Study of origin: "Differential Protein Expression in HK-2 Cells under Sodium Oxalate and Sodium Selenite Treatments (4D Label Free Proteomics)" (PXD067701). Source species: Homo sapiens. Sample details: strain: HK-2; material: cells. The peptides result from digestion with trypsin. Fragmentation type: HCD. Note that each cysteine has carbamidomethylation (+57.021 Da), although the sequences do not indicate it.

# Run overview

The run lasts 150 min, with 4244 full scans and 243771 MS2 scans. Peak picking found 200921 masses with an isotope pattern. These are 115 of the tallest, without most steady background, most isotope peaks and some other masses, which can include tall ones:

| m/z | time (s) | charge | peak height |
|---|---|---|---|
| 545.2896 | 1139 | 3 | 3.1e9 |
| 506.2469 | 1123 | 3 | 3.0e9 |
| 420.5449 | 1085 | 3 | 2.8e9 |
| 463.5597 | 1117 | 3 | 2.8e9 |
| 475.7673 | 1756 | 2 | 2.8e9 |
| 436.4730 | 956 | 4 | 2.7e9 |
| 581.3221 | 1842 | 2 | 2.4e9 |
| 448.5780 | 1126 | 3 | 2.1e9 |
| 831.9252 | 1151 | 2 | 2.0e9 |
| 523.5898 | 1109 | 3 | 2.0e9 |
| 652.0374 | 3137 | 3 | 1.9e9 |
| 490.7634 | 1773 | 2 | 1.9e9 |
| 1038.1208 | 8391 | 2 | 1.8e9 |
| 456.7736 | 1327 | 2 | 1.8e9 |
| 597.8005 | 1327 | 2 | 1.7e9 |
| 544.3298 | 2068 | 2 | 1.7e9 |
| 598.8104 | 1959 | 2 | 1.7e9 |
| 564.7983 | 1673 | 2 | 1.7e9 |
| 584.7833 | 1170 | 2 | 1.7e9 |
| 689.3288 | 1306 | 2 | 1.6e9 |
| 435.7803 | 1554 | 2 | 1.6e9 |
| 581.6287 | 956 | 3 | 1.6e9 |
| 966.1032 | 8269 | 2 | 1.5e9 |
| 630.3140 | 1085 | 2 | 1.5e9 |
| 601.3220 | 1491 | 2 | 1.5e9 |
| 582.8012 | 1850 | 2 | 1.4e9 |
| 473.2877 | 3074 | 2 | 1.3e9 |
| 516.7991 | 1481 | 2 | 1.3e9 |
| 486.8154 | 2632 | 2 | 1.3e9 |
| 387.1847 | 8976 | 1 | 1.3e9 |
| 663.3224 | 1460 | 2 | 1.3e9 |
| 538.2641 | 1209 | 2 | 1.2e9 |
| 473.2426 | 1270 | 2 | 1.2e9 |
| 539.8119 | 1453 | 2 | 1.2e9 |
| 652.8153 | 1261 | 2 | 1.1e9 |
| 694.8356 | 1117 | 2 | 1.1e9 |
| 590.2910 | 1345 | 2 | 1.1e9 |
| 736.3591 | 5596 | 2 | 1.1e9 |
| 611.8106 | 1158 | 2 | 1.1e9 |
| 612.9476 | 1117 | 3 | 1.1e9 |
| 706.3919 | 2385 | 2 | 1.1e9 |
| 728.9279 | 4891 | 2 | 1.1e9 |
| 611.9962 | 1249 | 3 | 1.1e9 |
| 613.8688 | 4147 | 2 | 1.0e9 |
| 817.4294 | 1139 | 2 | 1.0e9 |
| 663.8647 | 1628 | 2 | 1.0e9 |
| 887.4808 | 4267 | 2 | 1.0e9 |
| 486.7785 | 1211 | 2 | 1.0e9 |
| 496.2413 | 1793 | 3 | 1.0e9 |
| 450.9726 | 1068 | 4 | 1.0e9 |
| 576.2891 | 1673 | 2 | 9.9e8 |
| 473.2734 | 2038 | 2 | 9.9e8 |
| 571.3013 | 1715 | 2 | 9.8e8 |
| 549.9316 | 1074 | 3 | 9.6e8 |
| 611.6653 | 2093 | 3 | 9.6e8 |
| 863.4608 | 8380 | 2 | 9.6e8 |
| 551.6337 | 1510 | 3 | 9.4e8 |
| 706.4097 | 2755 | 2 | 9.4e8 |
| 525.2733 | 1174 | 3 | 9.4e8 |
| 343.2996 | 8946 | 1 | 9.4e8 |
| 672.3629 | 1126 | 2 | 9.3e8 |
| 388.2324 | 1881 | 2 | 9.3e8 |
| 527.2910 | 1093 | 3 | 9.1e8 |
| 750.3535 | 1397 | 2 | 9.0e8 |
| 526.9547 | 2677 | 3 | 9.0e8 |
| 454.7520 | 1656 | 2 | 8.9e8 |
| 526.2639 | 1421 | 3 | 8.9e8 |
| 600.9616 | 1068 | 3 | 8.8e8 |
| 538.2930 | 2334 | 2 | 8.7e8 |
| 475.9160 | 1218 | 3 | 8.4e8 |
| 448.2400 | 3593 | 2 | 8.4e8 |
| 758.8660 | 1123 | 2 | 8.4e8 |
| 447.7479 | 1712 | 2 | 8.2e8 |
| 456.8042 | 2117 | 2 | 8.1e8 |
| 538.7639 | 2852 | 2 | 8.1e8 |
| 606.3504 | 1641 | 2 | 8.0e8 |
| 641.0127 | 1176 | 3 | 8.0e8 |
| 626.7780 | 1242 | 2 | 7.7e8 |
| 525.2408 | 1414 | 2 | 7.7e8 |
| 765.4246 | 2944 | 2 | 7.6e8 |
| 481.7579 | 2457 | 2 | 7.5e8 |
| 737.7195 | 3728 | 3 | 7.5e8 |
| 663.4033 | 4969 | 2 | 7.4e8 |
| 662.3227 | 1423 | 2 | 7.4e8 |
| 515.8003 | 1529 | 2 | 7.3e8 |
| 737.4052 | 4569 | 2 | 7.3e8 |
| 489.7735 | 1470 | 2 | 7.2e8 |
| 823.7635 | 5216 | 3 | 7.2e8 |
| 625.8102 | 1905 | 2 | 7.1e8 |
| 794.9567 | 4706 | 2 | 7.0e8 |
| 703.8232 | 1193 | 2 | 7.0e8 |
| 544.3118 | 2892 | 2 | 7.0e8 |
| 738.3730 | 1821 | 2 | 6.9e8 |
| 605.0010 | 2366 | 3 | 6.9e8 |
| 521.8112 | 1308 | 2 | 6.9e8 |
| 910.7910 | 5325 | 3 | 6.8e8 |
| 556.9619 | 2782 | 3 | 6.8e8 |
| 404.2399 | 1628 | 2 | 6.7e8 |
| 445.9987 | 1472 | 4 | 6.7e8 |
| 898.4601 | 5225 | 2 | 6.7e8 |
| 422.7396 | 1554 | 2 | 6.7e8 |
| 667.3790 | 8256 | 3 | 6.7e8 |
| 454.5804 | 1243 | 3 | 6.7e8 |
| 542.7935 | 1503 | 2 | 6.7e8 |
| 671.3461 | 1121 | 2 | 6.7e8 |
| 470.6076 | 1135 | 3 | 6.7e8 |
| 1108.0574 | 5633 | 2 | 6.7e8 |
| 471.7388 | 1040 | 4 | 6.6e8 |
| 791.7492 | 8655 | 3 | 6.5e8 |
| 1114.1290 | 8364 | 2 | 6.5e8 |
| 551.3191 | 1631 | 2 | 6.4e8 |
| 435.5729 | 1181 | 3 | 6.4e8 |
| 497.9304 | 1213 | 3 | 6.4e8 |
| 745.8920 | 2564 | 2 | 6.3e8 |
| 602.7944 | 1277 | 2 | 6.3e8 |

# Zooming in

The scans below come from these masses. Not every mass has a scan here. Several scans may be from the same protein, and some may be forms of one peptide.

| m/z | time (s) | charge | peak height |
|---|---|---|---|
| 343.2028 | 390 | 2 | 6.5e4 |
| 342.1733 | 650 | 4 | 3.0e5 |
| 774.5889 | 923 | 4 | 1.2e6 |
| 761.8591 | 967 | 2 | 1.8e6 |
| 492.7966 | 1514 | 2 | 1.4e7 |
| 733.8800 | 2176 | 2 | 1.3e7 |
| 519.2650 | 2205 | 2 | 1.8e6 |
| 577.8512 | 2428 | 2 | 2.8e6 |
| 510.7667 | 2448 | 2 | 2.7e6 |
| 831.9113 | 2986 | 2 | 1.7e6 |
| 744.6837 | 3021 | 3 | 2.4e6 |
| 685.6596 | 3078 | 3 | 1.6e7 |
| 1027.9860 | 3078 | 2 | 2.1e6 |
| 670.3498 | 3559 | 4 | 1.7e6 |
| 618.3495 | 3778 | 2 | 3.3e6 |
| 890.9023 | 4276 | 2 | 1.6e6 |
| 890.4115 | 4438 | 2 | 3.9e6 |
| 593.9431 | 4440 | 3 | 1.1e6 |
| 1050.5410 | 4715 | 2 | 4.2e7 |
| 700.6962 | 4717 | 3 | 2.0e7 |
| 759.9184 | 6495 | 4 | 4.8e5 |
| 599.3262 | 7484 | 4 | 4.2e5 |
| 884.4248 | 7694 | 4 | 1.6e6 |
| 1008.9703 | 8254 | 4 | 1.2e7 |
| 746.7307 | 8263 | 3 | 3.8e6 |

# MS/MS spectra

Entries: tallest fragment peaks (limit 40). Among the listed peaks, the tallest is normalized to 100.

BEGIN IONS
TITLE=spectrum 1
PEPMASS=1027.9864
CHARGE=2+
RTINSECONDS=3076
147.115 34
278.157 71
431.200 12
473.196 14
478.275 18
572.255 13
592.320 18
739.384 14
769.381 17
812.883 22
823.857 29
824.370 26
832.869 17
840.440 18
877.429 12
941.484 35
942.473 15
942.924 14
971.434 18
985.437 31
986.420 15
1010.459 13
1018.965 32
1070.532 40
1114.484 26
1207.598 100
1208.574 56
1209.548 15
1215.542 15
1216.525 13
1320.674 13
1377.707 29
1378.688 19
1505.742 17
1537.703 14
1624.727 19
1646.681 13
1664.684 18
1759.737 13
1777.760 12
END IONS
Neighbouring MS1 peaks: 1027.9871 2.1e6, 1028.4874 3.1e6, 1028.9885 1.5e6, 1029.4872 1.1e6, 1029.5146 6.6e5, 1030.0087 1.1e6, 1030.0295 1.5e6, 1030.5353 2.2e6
Suggested sequence: LGMESCGIHETTFNSIMK
Match confidence: 99%
From: Actin, cytoplasmic 1 (ACTB, P60709) (or a close relative)
Peak identities:
147.115: y1
278.157: y2
478.275: y4
592.320: y5
739.384: y6
840.440: y7
941.484: y8
1070.532: y9
1207.598: y10
1320.674: y11
1377.707: y12
1537.703: y13
769.381: y13 2+
1624.727: y14
812.883: y14 2+
942.924: y16 2+
971.434: y17 2+
431.200: b4
985.437: b9
1114.484: b10
1215.542: b11
1664.684: b15
832.869: b15 2+
1646.681: b15-H2O
823.857: b15-H2O 2+
1018.965: precursor-H2O 2+

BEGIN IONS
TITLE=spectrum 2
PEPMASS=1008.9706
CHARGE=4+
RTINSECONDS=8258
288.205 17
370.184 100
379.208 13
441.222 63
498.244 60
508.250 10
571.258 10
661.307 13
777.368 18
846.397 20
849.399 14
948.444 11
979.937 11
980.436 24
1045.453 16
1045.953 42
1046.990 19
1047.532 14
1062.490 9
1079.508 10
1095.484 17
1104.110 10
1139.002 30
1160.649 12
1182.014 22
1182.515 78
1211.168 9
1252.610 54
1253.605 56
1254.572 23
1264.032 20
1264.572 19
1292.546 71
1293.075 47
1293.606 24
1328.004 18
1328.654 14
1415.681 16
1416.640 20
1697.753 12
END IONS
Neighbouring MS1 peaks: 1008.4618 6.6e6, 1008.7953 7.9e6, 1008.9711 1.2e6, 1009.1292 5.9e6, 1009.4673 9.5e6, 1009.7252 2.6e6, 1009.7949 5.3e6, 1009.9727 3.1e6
Suggested sequence: CPEALFQPSFLGMESCGIHETTFNSIMK(+43.01)CDVDIR
Match confidence: 35%
From: Actin, cytoplasmic 1 (ACTB, P60709) (or a close relative), if the peptide is right
Peak identities:
288.205: y2
777.368: y6
948.444: y7
1079.508: y8
571.258: b5
846.397: b7
1062.490: y8-NH3

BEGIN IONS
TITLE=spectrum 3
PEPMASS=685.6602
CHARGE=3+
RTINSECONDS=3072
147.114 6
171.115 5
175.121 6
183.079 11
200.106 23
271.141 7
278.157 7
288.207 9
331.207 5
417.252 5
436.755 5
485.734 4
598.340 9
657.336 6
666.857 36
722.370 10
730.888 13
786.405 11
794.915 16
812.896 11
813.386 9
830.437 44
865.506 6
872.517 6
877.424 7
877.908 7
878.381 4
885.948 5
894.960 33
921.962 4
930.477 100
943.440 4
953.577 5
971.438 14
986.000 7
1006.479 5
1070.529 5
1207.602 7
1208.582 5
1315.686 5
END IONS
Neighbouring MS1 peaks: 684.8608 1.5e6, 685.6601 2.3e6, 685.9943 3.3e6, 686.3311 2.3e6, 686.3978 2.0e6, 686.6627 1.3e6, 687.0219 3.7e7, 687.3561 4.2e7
The same neutral mass as scan 1, at another charge and at about the same time. Recurring here: that scan's y1, y2, y9 and y17 2+.
Suggested sequence: LGMESCGIHETTFNSIMK
Match confidence: 90%
From: Actin, cytoplasmic 1 (ACTB, P60709) (or a close relative)
Peak identities:
147.114: y1
278.157: y2
1070.529: y9
971.438: y17 2+
171.115: b2

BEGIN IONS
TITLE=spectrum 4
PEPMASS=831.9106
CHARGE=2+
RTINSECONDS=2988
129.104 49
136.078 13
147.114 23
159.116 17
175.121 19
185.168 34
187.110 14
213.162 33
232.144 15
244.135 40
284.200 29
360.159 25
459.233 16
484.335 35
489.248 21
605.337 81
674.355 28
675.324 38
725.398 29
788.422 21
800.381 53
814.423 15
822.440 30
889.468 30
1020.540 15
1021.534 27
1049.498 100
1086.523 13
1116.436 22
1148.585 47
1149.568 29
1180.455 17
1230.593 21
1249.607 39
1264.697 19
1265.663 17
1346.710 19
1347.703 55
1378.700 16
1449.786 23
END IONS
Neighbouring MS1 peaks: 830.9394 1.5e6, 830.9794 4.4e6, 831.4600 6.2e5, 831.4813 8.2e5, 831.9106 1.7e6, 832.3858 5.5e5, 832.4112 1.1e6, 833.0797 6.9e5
Suggested sequence: IGNETVCTLWQEGR
Match confidence: 65%
Runners-up: LGNETVCTLWQEGR (35%)
From: Zinc finger CCCH domain-containing protein 11A (ZC3H11A, O75152) (or a close relative)
Peak identities (top candidate):
175.121: y1
232.144: y2
489.248: y4
675.324: y5
788.422: y6
889.468: y7
1049.498: y8
1148.585: y9
1249.607: y10

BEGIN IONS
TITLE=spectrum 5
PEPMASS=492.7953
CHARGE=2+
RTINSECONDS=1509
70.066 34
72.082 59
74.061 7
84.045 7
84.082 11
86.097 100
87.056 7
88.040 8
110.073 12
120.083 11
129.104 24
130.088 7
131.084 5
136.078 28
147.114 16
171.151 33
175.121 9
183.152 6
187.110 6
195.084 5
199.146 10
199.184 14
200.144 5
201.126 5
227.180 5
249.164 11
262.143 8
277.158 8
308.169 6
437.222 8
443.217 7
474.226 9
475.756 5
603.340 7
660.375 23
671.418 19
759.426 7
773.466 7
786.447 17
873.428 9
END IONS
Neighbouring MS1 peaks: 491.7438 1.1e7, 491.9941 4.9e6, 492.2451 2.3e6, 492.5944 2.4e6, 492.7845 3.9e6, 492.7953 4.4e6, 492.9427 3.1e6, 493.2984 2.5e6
Suggested sequence: VVDPIQSVK
Match confidence: 35%
From: 26S proteasome non-ATPase regulatory subunit 14 (PSMD14, O00487), if the peptide is right
Peak identities:
147.114: y1
671.418: y6
786.447: y7
199.146: b2
129.104: y1-H2O
130.088: y1-NH3
171.151: a2
70.066: imm(P)
72.082: imm(V)
84.045: imm(Q-NH3)
84.082: imm(K-NH3)
86.097: imm(L/I)
88.040: imm(D)

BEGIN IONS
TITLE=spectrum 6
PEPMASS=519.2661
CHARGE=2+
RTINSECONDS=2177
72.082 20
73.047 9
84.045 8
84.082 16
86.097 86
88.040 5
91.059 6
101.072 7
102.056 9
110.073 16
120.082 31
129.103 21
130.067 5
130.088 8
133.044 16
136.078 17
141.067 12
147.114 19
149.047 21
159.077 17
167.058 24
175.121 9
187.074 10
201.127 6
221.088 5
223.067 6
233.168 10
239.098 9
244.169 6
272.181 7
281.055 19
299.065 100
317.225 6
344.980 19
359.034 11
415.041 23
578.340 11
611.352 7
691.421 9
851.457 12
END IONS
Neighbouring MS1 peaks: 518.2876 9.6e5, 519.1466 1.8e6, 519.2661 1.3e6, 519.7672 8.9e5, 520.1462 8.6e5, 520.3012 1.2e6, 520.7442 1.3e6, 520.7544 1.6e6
Suggested sequence: GECLNFGIK
Match confidence: 90%
From: Zinc finger CCCH domain-containing protein 11A (ZC3H11A, O75152)
Peak identities:
147.114: y1
317.225: y3
578.340: y5
691.421: y6
851.457: y7
187.074: b2
129.103: y1-H2O
130.088: y1-NH3
159.077: a2
84.045: imm(E-H2O)
84.082: imm(K-NH3)
86.097: imm(L/I)
102.056: imm(E)
120.082: imm(F)
133.044: imm(C(cam))

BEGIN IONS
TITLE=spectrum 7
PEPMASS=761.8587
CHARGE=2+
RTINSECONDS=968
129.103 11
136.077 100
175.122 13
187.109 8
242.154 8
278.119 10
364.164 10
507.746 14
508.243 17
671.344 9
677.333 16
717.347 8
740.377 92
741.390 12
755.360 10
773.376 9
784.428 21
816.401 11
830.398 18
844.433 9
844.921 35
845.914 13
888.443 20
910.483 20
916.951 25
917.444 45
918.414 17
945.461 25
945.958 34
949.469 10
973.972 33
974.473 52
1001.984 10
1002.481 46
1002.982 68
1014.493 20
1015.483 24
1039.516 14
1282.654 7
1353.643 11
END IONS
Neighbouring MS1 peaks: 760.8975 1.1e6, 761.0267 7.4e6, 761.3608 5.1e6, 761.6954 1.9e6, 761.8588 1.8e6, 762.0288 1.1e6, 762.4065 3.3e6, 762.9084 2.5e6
Suggested sequence: DVTEESVTEDDKR
Match confidence: 60%
From: Overexpressed in colon carcinoma 1 protein (OCC1, Q8TAD7), if the peptide is right
Peak identities:
175.122: y1
949.469: y8
844.433: y7-H2O
187.109: a2

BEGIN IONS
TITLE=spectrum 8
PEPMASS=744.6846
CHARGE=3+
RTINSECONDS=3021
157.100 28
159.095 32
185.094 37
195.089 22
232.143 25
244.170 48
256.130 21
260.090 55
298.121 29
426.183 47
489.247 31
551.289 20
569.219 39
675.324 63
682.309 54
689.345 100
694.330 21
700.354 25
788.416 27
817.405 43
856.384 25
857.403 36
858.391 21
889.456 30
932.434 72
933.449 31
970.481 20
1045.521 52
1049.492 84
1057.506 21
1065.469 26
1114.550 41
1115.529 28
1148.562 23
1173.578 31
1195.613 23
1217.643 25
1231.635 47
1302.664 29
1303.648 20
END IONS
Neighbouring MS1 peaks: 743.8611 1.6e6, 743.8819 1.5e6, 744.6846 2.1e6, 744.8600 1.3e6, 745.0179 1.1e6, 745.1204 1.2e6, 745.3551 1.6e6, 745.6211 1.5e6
Suggested sequence: HCEAAIGNETVCTLWQEGR picked at isotope +1
Match confidence: 65%
Runners-up: HCEAALGNETVCTLWQEGR picked at isotope +1 (35%)
From: Zinc finger CCCH domain-containing protein 11A (ZC3H11A, O75152) (or a close relative)
Peak identities (top candidate):
232.143: y2
489.247: y4
675.324: y5
788.416: y6
889.456: y7
1049.492: y8
1148.562: y9
569.219: b5
682.309: b6
1065.469: b10-H2O
159.095: imm(W)

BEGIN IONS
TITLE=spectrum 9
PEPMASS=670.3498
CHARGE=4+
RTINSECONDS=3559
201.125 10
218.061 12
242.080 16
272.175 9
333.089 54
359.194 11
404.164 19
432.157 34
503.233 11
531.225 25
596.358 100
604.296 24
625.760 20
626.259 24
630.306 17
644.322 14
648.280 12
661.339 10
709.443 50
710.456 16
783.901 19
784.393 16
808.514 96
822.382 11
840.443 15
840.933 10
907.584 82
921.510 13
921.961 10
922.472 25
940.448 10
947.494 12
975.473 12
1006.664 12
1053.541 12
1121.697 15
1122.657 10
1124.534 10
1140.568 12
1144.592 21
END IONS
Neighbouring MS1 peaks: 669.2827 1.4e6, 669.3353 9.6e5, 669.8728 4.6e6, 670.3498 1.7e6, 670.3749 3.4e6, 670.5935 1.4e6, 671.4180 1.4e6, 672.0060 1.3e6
Suggested sequence: no confident match

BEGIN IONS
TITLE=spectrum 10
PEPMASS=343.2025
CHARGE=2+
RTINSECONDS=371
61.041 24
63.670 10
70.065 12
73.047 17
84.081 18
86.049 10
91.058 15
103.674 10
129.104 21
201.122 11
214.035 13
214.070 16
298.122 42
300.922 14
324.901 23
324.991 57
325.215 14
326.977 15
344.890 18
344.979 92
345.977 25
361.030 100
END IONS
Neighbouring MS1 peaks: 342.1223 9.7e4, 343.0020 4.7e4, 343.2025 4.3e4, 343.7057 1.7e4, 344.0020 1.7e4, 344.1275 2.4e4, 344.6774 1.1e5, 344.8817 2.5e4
Suggested sequence: no confident match

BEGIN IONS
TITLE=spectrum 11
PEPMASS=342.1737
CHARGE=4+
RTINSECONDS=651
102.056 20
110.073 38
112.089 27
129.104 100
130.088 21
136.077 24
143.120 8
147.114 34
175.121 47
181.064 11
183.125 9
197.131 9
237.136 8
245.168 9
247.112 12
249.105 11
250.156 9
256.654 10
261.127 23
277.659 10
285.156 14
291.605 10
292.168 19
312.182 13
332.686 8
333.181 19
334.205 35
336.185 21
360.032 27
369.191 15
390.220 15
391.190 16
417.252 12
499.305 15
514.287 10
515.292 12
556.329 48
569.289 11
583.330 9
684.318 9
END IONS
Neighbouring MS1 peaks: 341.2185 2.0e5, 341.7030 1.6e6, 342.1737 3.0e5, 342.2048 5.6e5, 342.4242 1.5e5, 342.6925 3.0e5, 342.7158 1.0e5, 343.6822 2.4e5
Suggested sequence: KFDDNYASLHR
Match confidence: 98%
From: DNA dC->dU-editing enzyme APOBEC-3D (APOBEC3D, Q96AK3)
Peak identities:
175.121: y1
312.182: y2
256.654: y4 2+
583.330: y5
292.168: y5 2+
391.190: b3
110.073: imm(H)
112.089: imm(R-NH3)
136.077: imm(Y)

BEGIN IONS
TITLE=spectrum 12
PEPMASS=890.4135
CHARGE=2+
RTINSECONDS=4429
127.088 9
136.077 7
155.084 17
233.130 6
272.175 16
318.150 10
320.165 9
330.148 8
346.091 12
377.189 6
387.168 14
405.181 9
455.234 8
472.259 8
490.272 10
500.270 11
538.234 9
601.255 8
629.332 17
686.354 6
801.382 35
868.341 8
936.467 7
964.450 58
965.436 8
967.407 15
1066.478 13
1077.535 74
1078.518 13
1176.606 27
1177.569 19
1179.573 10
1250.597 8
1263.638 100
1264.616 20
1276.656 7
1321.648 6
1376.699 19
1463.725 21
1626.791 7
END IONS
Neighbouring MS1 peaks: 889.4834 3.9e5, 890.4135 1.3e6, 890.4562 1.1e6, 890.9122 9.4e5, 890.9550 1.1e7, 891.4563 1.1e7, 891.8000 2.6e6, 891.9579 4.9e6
Suggested sequence: DDDIAALVVDNGSGMCK
Match confidence: 90%
From: Actin, cytoplasmic 1 (ACTB, P60709)
Peak identities:
868.341: y8
967.407: y9
1066.478: y10
1179.573: y11
1250.597: y12
1321.648: y13
346.091: b3
601.255: b6

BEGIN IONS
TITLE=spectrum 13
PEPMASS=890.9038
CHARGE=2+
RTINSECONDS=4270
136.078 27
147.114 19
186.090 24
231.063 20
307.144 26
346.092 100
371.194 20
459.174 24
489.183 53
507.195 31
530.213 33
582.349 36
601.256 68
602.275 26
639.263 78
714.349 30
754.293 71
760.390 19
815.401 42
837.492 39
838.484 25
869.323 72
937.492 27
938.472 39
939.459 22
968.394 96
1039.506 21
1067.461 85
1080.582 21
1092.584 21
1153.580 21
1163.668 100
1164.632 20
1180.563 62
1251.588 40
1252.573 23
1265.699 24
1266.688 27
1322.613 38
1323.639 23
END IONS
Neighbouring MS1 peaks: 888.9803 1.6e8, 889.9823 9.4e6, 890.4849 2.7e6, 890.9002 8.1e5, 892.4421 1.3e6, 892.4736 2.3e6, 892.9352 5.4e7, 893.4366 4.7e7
Compared with scan 12, this peptide measures about 0.98 Da heavier. The peaks in common include that scan's b3 and b6. Shifted by that mass: that scan's y8 to 869.323, y9 to 968.394, y10 to 1067.461, y11 to 1180.563, y12 to 1251.588.
Suggested sequence: DDDIAALVVDN(+0.98)GSGMCK
Match confidence: 99%
From: Actin, cytoplasmic 1 (ACTB, P60709)
Peak identities:
147.114: y1
307.144: y2
639.263: y6
754.293: y7
869.323: y8
968.394: y9
1067.461: y10
1180.563: y11
1251.588: y12
1322.613: y13
231.063: b2
346.092: b3
459.174: b4
530.213: b5
601.256: b6
714.349: b7
371.194: int(DIAA)

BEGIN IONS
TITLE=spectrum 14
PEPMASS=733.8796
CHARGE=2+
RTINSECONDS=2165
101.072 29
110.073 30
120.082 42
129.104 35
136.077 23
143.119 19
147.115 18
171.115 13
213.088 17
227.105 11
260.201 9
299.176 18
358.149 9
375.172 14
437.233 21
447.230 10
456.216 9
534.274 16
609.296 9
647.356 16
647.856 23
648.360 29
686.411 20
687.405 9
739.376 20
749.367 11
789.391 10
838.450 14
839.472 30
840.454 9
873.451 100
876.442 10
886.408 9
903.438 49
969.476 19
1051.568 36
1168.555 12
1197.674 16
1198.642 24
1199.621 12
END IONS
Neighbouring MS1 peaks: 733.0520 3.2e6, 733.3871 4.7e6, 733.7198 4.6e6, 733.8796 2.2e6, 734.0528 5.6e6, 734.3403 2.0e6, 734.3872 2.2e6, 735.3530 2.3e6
Suggested sequence: GIQAQMVTTDFQK
Match confidence: 80%
From: Proteasome subunit beta type-3 (PSMB3, P49720), if the peptide is right
Peak identities:
147.115: y1
739.376: y6
838.450: y7
969.476: y8
171.115: b2
299.176: b3
129.104: y1-H2O
143.119: a2
101.072: imm(Q)
120.082: imm(F)

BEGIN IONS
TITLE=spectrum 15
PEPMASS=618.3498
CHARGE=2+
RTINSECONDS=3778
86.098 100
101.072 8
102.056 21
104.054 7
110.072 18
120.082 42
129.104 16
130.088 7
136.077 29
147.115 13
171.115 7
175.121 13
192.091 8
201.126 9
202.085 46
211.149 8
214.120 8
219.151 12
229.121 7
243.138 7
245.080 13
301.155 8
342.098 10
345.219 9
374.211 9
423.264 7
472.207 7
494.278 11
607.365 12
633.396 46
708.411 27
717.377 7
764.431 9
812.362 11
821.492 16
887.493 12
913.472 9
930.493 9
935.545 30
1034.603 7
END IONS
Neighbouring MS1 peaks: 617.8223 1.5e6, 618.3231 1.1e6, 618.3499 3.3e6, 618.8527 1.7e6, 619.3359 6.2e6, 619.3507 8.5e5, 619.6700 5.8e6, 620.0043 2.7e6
Suggested sequence: SNVNLTIFTAR
Match confidence: 99%
From: DNA dC->dU-editing enzyme APOBEC-3D (APOBEC3D, Q96AK3) (or a close relative)
Peak identities:
175.121: y1
494.278: y4
607.365: y5
708.411: y6
821.492: y7
935.545: y8
1034.603: y9
202.085: b2
301.155: b3
214.120: int(NV)
86.098: imm(L/I)
120.082: imm(F)

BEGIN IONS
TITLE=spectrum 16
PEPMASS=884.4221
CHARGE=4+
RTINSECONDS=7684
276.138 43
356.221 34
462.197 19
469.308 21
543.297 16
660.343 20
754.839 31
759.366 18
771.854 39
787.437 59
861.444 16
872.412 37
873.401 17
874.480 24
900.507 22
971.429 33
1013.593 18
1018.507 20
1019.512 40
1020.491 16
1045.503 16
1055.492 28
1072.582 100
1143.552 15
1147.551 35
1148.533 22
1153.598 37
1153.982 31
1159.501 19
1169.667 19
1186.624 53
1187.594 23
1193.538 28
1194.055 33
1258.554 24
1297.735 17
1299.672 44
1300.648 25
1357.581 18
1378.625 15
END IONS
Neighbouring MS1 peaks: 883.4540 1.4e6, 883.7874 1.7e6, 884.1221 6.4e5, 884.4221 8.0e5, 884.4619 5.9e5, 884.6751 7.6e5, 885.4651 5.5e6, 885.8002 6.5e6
Suggested sequence: FRCPEALFQPSFLGMESCGIHETTFNSIMK
Match confidence: 60%
From: Actin, cytoplasmic 1 (ACTB, P60709) (or a close relative), if the peptide is right
Peak identities:
971.429: y17 2+
1193.538: y21 2+
1378.625: y24-H2O 2+

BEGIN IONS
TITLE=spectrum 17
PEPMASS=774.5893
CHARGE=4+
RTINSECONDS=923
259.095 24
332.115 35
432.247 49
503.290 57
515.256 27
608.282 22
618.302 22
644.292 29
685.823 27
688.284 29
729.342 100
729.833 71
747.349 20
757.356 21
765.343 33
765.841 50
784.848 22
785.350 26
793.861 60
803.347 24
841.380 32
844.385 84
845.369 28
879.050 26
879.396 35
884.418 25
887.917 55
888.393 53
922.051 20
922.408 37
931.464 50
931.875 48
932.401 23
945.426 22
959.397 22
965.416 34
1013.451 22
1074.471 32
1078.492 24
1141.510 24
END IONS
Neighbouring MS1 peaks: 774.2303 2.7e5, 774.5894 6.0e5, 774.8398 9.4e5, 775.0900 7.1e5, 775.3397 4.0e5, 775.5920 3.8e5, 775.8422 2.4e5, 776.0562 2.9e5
Suggested sequence: SDEENLKEECSSTESTQQEHEDAPSTK
Match confidence: 99%
From: Pleckstrin homology-like domain family B member 1 (PHLDB1, Q86UU1)
Peak identities:
432.247: y4
503.290: y5
618.302: y6
747.349: y7
884.418: y8
1013.451: y9
1141.510: y10
685.823: y12 2+
729.342: y13 2+
793.861: y14 2+
844.385: y15 2+
803.347: y21 3+
879.050: y23 3+
922.051: y24 3+
332.115: b3
688.284: b6
945.426: b8
1074.471: b9
784.848: y14-H2O 2+
785.350: y14-NH3 2+
879.396: y16-NH3 2+
922.408: y17-H2O 2+
259.095: int(EE)

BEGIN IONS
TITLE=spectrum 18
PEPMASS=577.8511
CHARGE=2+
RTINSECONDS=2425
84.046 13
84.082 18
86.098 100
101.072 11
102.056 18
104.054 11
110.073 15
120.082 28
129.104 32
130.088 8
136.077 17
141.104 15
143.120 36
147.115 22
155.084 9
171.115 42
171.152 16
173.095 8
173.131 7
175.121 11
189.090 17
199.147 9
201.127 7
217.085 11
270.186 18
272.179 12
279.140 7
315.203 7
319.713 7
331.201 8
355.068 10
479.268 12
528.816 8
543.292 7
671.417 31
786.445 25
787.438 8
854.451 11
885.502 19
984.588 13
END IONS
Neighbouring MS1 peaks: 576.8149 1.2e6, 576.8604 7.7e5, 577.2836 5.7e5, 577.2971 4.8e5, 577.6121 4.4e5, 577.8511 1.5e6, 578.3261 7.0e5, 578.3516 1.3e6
Suggested sequence: AVVVDPIQSVK
Match confidence: 99%
From: 26S proteasome non-ATPase regulatory subunit 14 (PSMD14, O00487)
Peak identities:
147.115: y1
671.417: y6
786.445: y7
984.588: y9
171.115: b2
270.186: b3
129.104: y1-H2O
130.088: y1-NH3
315.203: y3-H2O
143.120: a2
171.152: int(VV-CO)
199.147: int(VV)
84.046: imm(Q-NH3)
84.082: imm(K-NH3)
86.098: imm(L/I)
101.072: imm(Q)

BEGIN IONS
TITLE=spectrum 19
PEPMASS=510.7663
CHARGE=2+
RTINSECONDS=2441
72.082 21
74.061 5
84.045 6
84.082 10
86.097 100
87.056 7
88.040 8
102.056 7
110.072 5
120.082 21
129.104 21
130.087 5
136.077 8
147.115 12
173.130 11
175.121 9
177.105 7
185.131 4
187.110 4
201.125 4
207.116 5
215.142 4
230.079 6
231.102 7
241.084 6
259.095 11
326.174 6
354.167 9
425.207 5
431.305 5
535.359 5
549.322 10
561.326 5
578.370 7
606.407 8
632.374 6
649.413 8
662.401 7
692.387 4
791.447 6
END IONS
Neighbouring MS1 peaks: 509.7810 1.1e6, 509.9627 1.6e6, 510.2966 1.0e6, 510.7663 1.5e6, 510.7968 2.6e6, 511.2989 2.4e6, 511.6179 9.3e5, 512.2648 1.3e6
Suggested sequence: NDEINFLR
Match confidence: 70%
From: Keratin, type II cytoskeletal 7 (KRT7, P08729) (or a close relative), if the peptide is right
Peak identities:
175.121: y1
549.322: y4
662.401: y5
791.447: y6
230.079: b2
87.056: a1
84.045: imm(E-H2O)
86.097: imm(L/I)
88.040: imm(D)
102.056: imm(E)
120.082: imm(F)

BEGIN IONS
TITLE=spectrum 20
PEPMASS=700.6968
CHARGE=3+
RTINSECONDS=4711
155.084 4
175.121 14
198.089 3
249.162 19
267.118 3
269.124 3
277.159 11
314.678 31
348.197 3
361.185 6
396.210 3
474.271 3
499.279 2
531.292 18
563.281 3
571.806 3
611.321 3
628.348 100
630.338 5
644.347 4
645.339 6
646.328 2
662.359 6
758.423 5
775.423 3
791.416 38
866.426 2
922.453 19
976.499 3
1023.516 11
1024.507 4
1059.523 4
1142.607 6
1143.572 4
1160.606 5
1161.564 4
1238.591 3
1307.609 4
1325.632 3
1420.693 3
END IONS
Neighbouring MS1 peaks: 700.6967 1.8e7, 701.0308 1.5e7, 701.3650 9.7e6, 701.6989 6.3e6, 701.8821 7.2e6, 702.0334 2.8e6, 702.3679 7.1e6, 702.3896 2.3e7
Suggested sequence: LYANTVLSGGTTMYPGIADR
Match confidence: 99%
From: Actin, cytoplasmic 1 (ACTB, P60709) (or a close relative)
Peak identities:
175.121: y1
361.185: y3
474.271: y4
531.292: y5
628.348: y6
314.678: y6 2+
791.416: y7
396.210: y7 2+
922.453: y8
1023.516: y9
1238.591: y12
1325.632: y13
277.159: b2
348.197: b3
563.281: b5
662.359: b6
976.499: b10
611.321: y6-NH3
1307.609: y13-H2O
1420.693: y14-H2O
644.347: b6-H2O
645.339: b6-NH3
758.423: b7-NH3
1160.606: b12-H2O
249.162: a2
155.084: int(PG)

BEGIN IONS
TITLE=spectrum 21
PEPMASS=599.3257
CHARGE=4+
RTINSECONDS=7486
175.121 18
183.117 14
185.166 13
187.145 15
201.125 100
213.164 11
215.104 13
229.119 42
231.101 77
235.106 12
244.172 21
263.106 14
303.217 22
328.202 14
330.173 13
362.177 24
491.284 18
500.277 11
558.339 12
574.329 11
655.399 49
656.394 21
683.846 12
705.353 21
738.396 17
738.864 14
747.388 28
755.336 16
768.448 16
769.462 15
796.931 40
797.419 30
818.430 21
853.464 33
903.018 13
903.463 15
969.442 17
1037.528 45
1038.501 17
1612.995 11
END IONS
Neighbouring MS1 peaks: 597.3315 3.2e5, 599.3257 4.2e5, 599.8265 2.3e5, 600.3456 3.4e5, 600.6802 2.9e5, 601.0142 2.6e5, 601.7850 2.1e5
Suggested sequence: DLFDVVIVQAEKPNFFNDKR
Match confidence: 90%
From: 5'-nucleotidase domain-containing protein 3 (NT5DC3, Q86UY8)
Peak identities:
175.121: y1
303.217: y2
1037.528: y8
747.388: y12 2+
853.464: y14 2+
229.119: b2
201.125: a2
362.177: int(FDV)

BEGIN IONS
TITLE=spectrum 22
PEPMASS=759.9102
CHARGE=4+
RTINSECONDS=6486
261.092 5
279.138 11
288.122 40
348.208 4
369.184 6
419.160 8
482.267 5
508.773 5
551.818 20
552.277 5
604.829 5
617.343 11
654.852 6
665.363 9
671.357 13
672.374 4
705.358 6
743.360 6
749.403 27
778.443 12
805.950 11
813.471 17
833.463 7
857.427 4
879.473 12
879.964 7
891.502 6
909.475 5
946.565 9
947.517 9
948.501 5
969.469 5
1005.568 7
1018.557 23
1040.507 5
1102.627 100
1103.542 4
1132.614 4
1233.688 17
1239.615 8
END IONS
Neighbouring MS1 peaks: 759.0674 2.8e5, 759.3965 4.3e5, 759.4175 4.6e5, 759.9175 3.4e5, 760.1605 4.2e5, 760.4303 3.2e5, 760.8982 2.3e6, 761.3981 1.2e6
Suggested sequence: LPVQTSPEGLDAAFIGVPLDTGTSNRPGAR
Match confidence: 60%
From: Guanidino acid hydrolase, mitochondrial (AGMAT, Q9BSE5), if the peptide is right
Peak identities:
508.773: y10 2+
671.357: y13 2+
749.403: y15 2+
805.950: y16 2+
879.473: y17 2+
909.475: b9

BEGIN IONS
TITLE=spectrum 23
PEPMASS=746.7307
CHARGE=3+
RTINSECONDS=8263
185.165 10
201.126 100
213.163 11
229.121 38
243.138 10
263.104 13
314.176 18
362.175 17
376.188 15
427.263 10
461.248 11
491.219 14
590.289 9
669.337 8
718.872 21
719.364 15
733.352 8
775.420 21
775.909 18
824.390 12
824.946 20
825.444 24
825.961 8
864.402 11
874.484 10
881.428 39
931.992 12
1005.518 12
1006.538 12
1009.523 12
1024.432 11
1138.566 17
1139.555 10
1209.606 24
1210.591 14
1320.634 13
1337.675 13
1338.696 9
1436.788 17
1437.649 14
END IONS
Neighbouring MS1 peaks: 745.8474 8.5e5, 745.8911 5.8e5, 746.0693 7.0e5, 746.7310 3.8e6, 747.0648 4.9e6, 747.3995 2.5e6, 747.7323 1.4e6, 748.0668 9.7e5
Relative to scan 21, the neutral mass is about 156.10 Da lighter. Shared peaks include that scan's b2. Shifted by that mass, divided by the ion's charge: that scan's y8 to 881.428 (y7 here), y12 2+ to 669.337 (y11 2+ here), y14 2+ to 775.420 (y13 2+ here).
Suggested sequence: DLFDVVIVQAEKPNFFNDK
Match confidence: 99%
From: 5'-nucleotidase domain-containing protein 3 (NT5DC3, Q86UY8)
Peak identities:
881.428: y7
1009.523: y8
1138.566: y9
1209.606: y10
1337.675: y11
669.337: y11 2+
718.872: y12 2+
775.420: y13 2+
824.946: y14 2+
874.484: y15 2+
229.121: b2
376.188: b3
491.219: b4
590.289: b5
931.992: b16 2+
864.402: y7-NH3
1320.634: y11-NH3
1436.788: b13-H2O
201.126: a2
185.165: int(VI-CO)
213.163: int(VI)
263.104: int(FD)
314.176: int(DVV)
362.175: int(FDV)
427.263: int(DVVI)
461.248: int(FDVV)
825.444: y14 2+ M+1

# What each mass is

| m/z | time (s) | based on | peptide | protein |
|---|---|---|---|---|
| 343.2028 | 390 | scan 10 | unknown | - |
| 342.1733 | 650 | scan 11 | KFDDNYASLHR | APOBEC3D |
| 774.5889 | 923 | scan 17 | SDEENLKEECSSTESTQQEHEDAPSTK | PHLDB1 |
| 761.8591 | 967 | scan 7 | DVTEESVTEDDKR (uncertain) | OCC1, if the peptide is right |
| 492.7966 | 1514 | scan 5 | VVDPIQSVK (only a guess) | PSMD14, if the peptide is right |
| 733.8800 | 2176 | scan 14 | GIQAQMVTTDFQK (uncertain) | PSMB3, if the peptide is right |
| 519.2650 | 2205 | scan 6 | GECLNFGIK | ZC3H11A |
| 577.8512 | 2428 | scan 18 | AVVVDPIQSVK | PSMD14 |
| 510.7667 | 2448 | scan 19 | NDEINFLR (uncertain) | KRT7 (or a close relative), if the peptide is right |
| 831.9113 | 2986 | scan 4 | IGNETVCTLWQEGR (I or L uncertain) | ZC3H11A (or a close relative) |
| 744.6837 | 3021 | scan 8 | HCEAAIGNETVCTLWQEGR picked at isotope +1 (I or L uncertain) | ZC3H11A (or a close relative) |
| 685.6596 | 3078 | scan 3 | LGMESCGIHETTFNSIMK | ACTB (or a close relative) |
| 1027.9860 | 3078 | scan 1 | LGMESCGIHETTFNSIMK | ACTB (or a close relative) |
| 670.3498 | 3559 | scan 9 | unknown | - |
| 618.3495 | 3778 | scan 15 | SNVNLTIFTAR | APOBEC3D (or a close relative) |
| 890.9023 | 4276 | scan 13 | DDDIAALVVDN(+0.98)GSGMCK | ACTB |
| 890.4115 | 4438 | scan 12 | DDDIAALVVDNGSGMCK | ACTB |
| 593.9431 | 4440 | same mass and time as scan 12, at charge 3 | DDDIAALVVDNGSGMCK | ACTB |
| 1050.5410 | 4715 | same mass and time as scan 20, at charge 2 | LYANTVLSGGTTMYPGIADR | ACTB (or a close relative) |
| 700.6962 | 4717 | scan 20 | LYANTVLSGGTTMYPGIADR | ACTB (or a close relative) |
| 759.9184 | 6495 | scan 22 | LPVQTSPEGLDAAFIGVPLDTGTSNRPGAR (uncertain) | AGMAT, if the peptide is right |
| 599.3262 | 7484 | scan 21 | DLFDVVIVQAEKPNFFNDKR | NT5DC3 |
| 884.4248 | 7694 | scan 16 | FRCPEALFQPSFLGMESCGIHETTFNSIMK (uncertain) | ACTB (or a close relative), if the peptide is right |
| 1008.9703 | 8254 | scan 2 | CPEALFQPSFLGMESCGIHETTFNSIMK(+43.01)CDVDIR (only a guess) | ACTB (or a close relative), if the peptide is right |
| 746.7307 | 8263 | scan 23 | DLFDVVIVQAEKPNFFNDK | NT5DC3 |

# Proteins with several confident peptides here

- Scans 1, 3, 12, 13 and 20: 3 peptides of Actin, cytoplasmic 1 (ACTB, P60709). These scans cover residues 2-18, 267-284 and 293-312 of its 375 residues. 2 of the peptides could also come from a close relative. Scans 2 and 16 may belong here too.
- Scans 4, 6 and 8: 3 peptides of Zinc finger CCCH domain-containing protein 11A (ZC3H11A, O75152). These scans cover residues 26-44 and 207-215 of its 810 residues. 2 of the peptides could also come from a close relative.
- Scans 11 and 15: 2 peptides of DNA dC->dU-editing enzyme APOBEC-3D (APOBEC3D, Q96AK3). These scans cover residues 185-195 and 308-318 of its 386 residues. 1 of the peptides could also come from a close relative.
- Scans 21 and 23: 2 peptides of 5'-nucleotidase domain-containing protein 3 (NT5DC3, Q86UY8). These scans cover residues 320-339 of its 548 residues.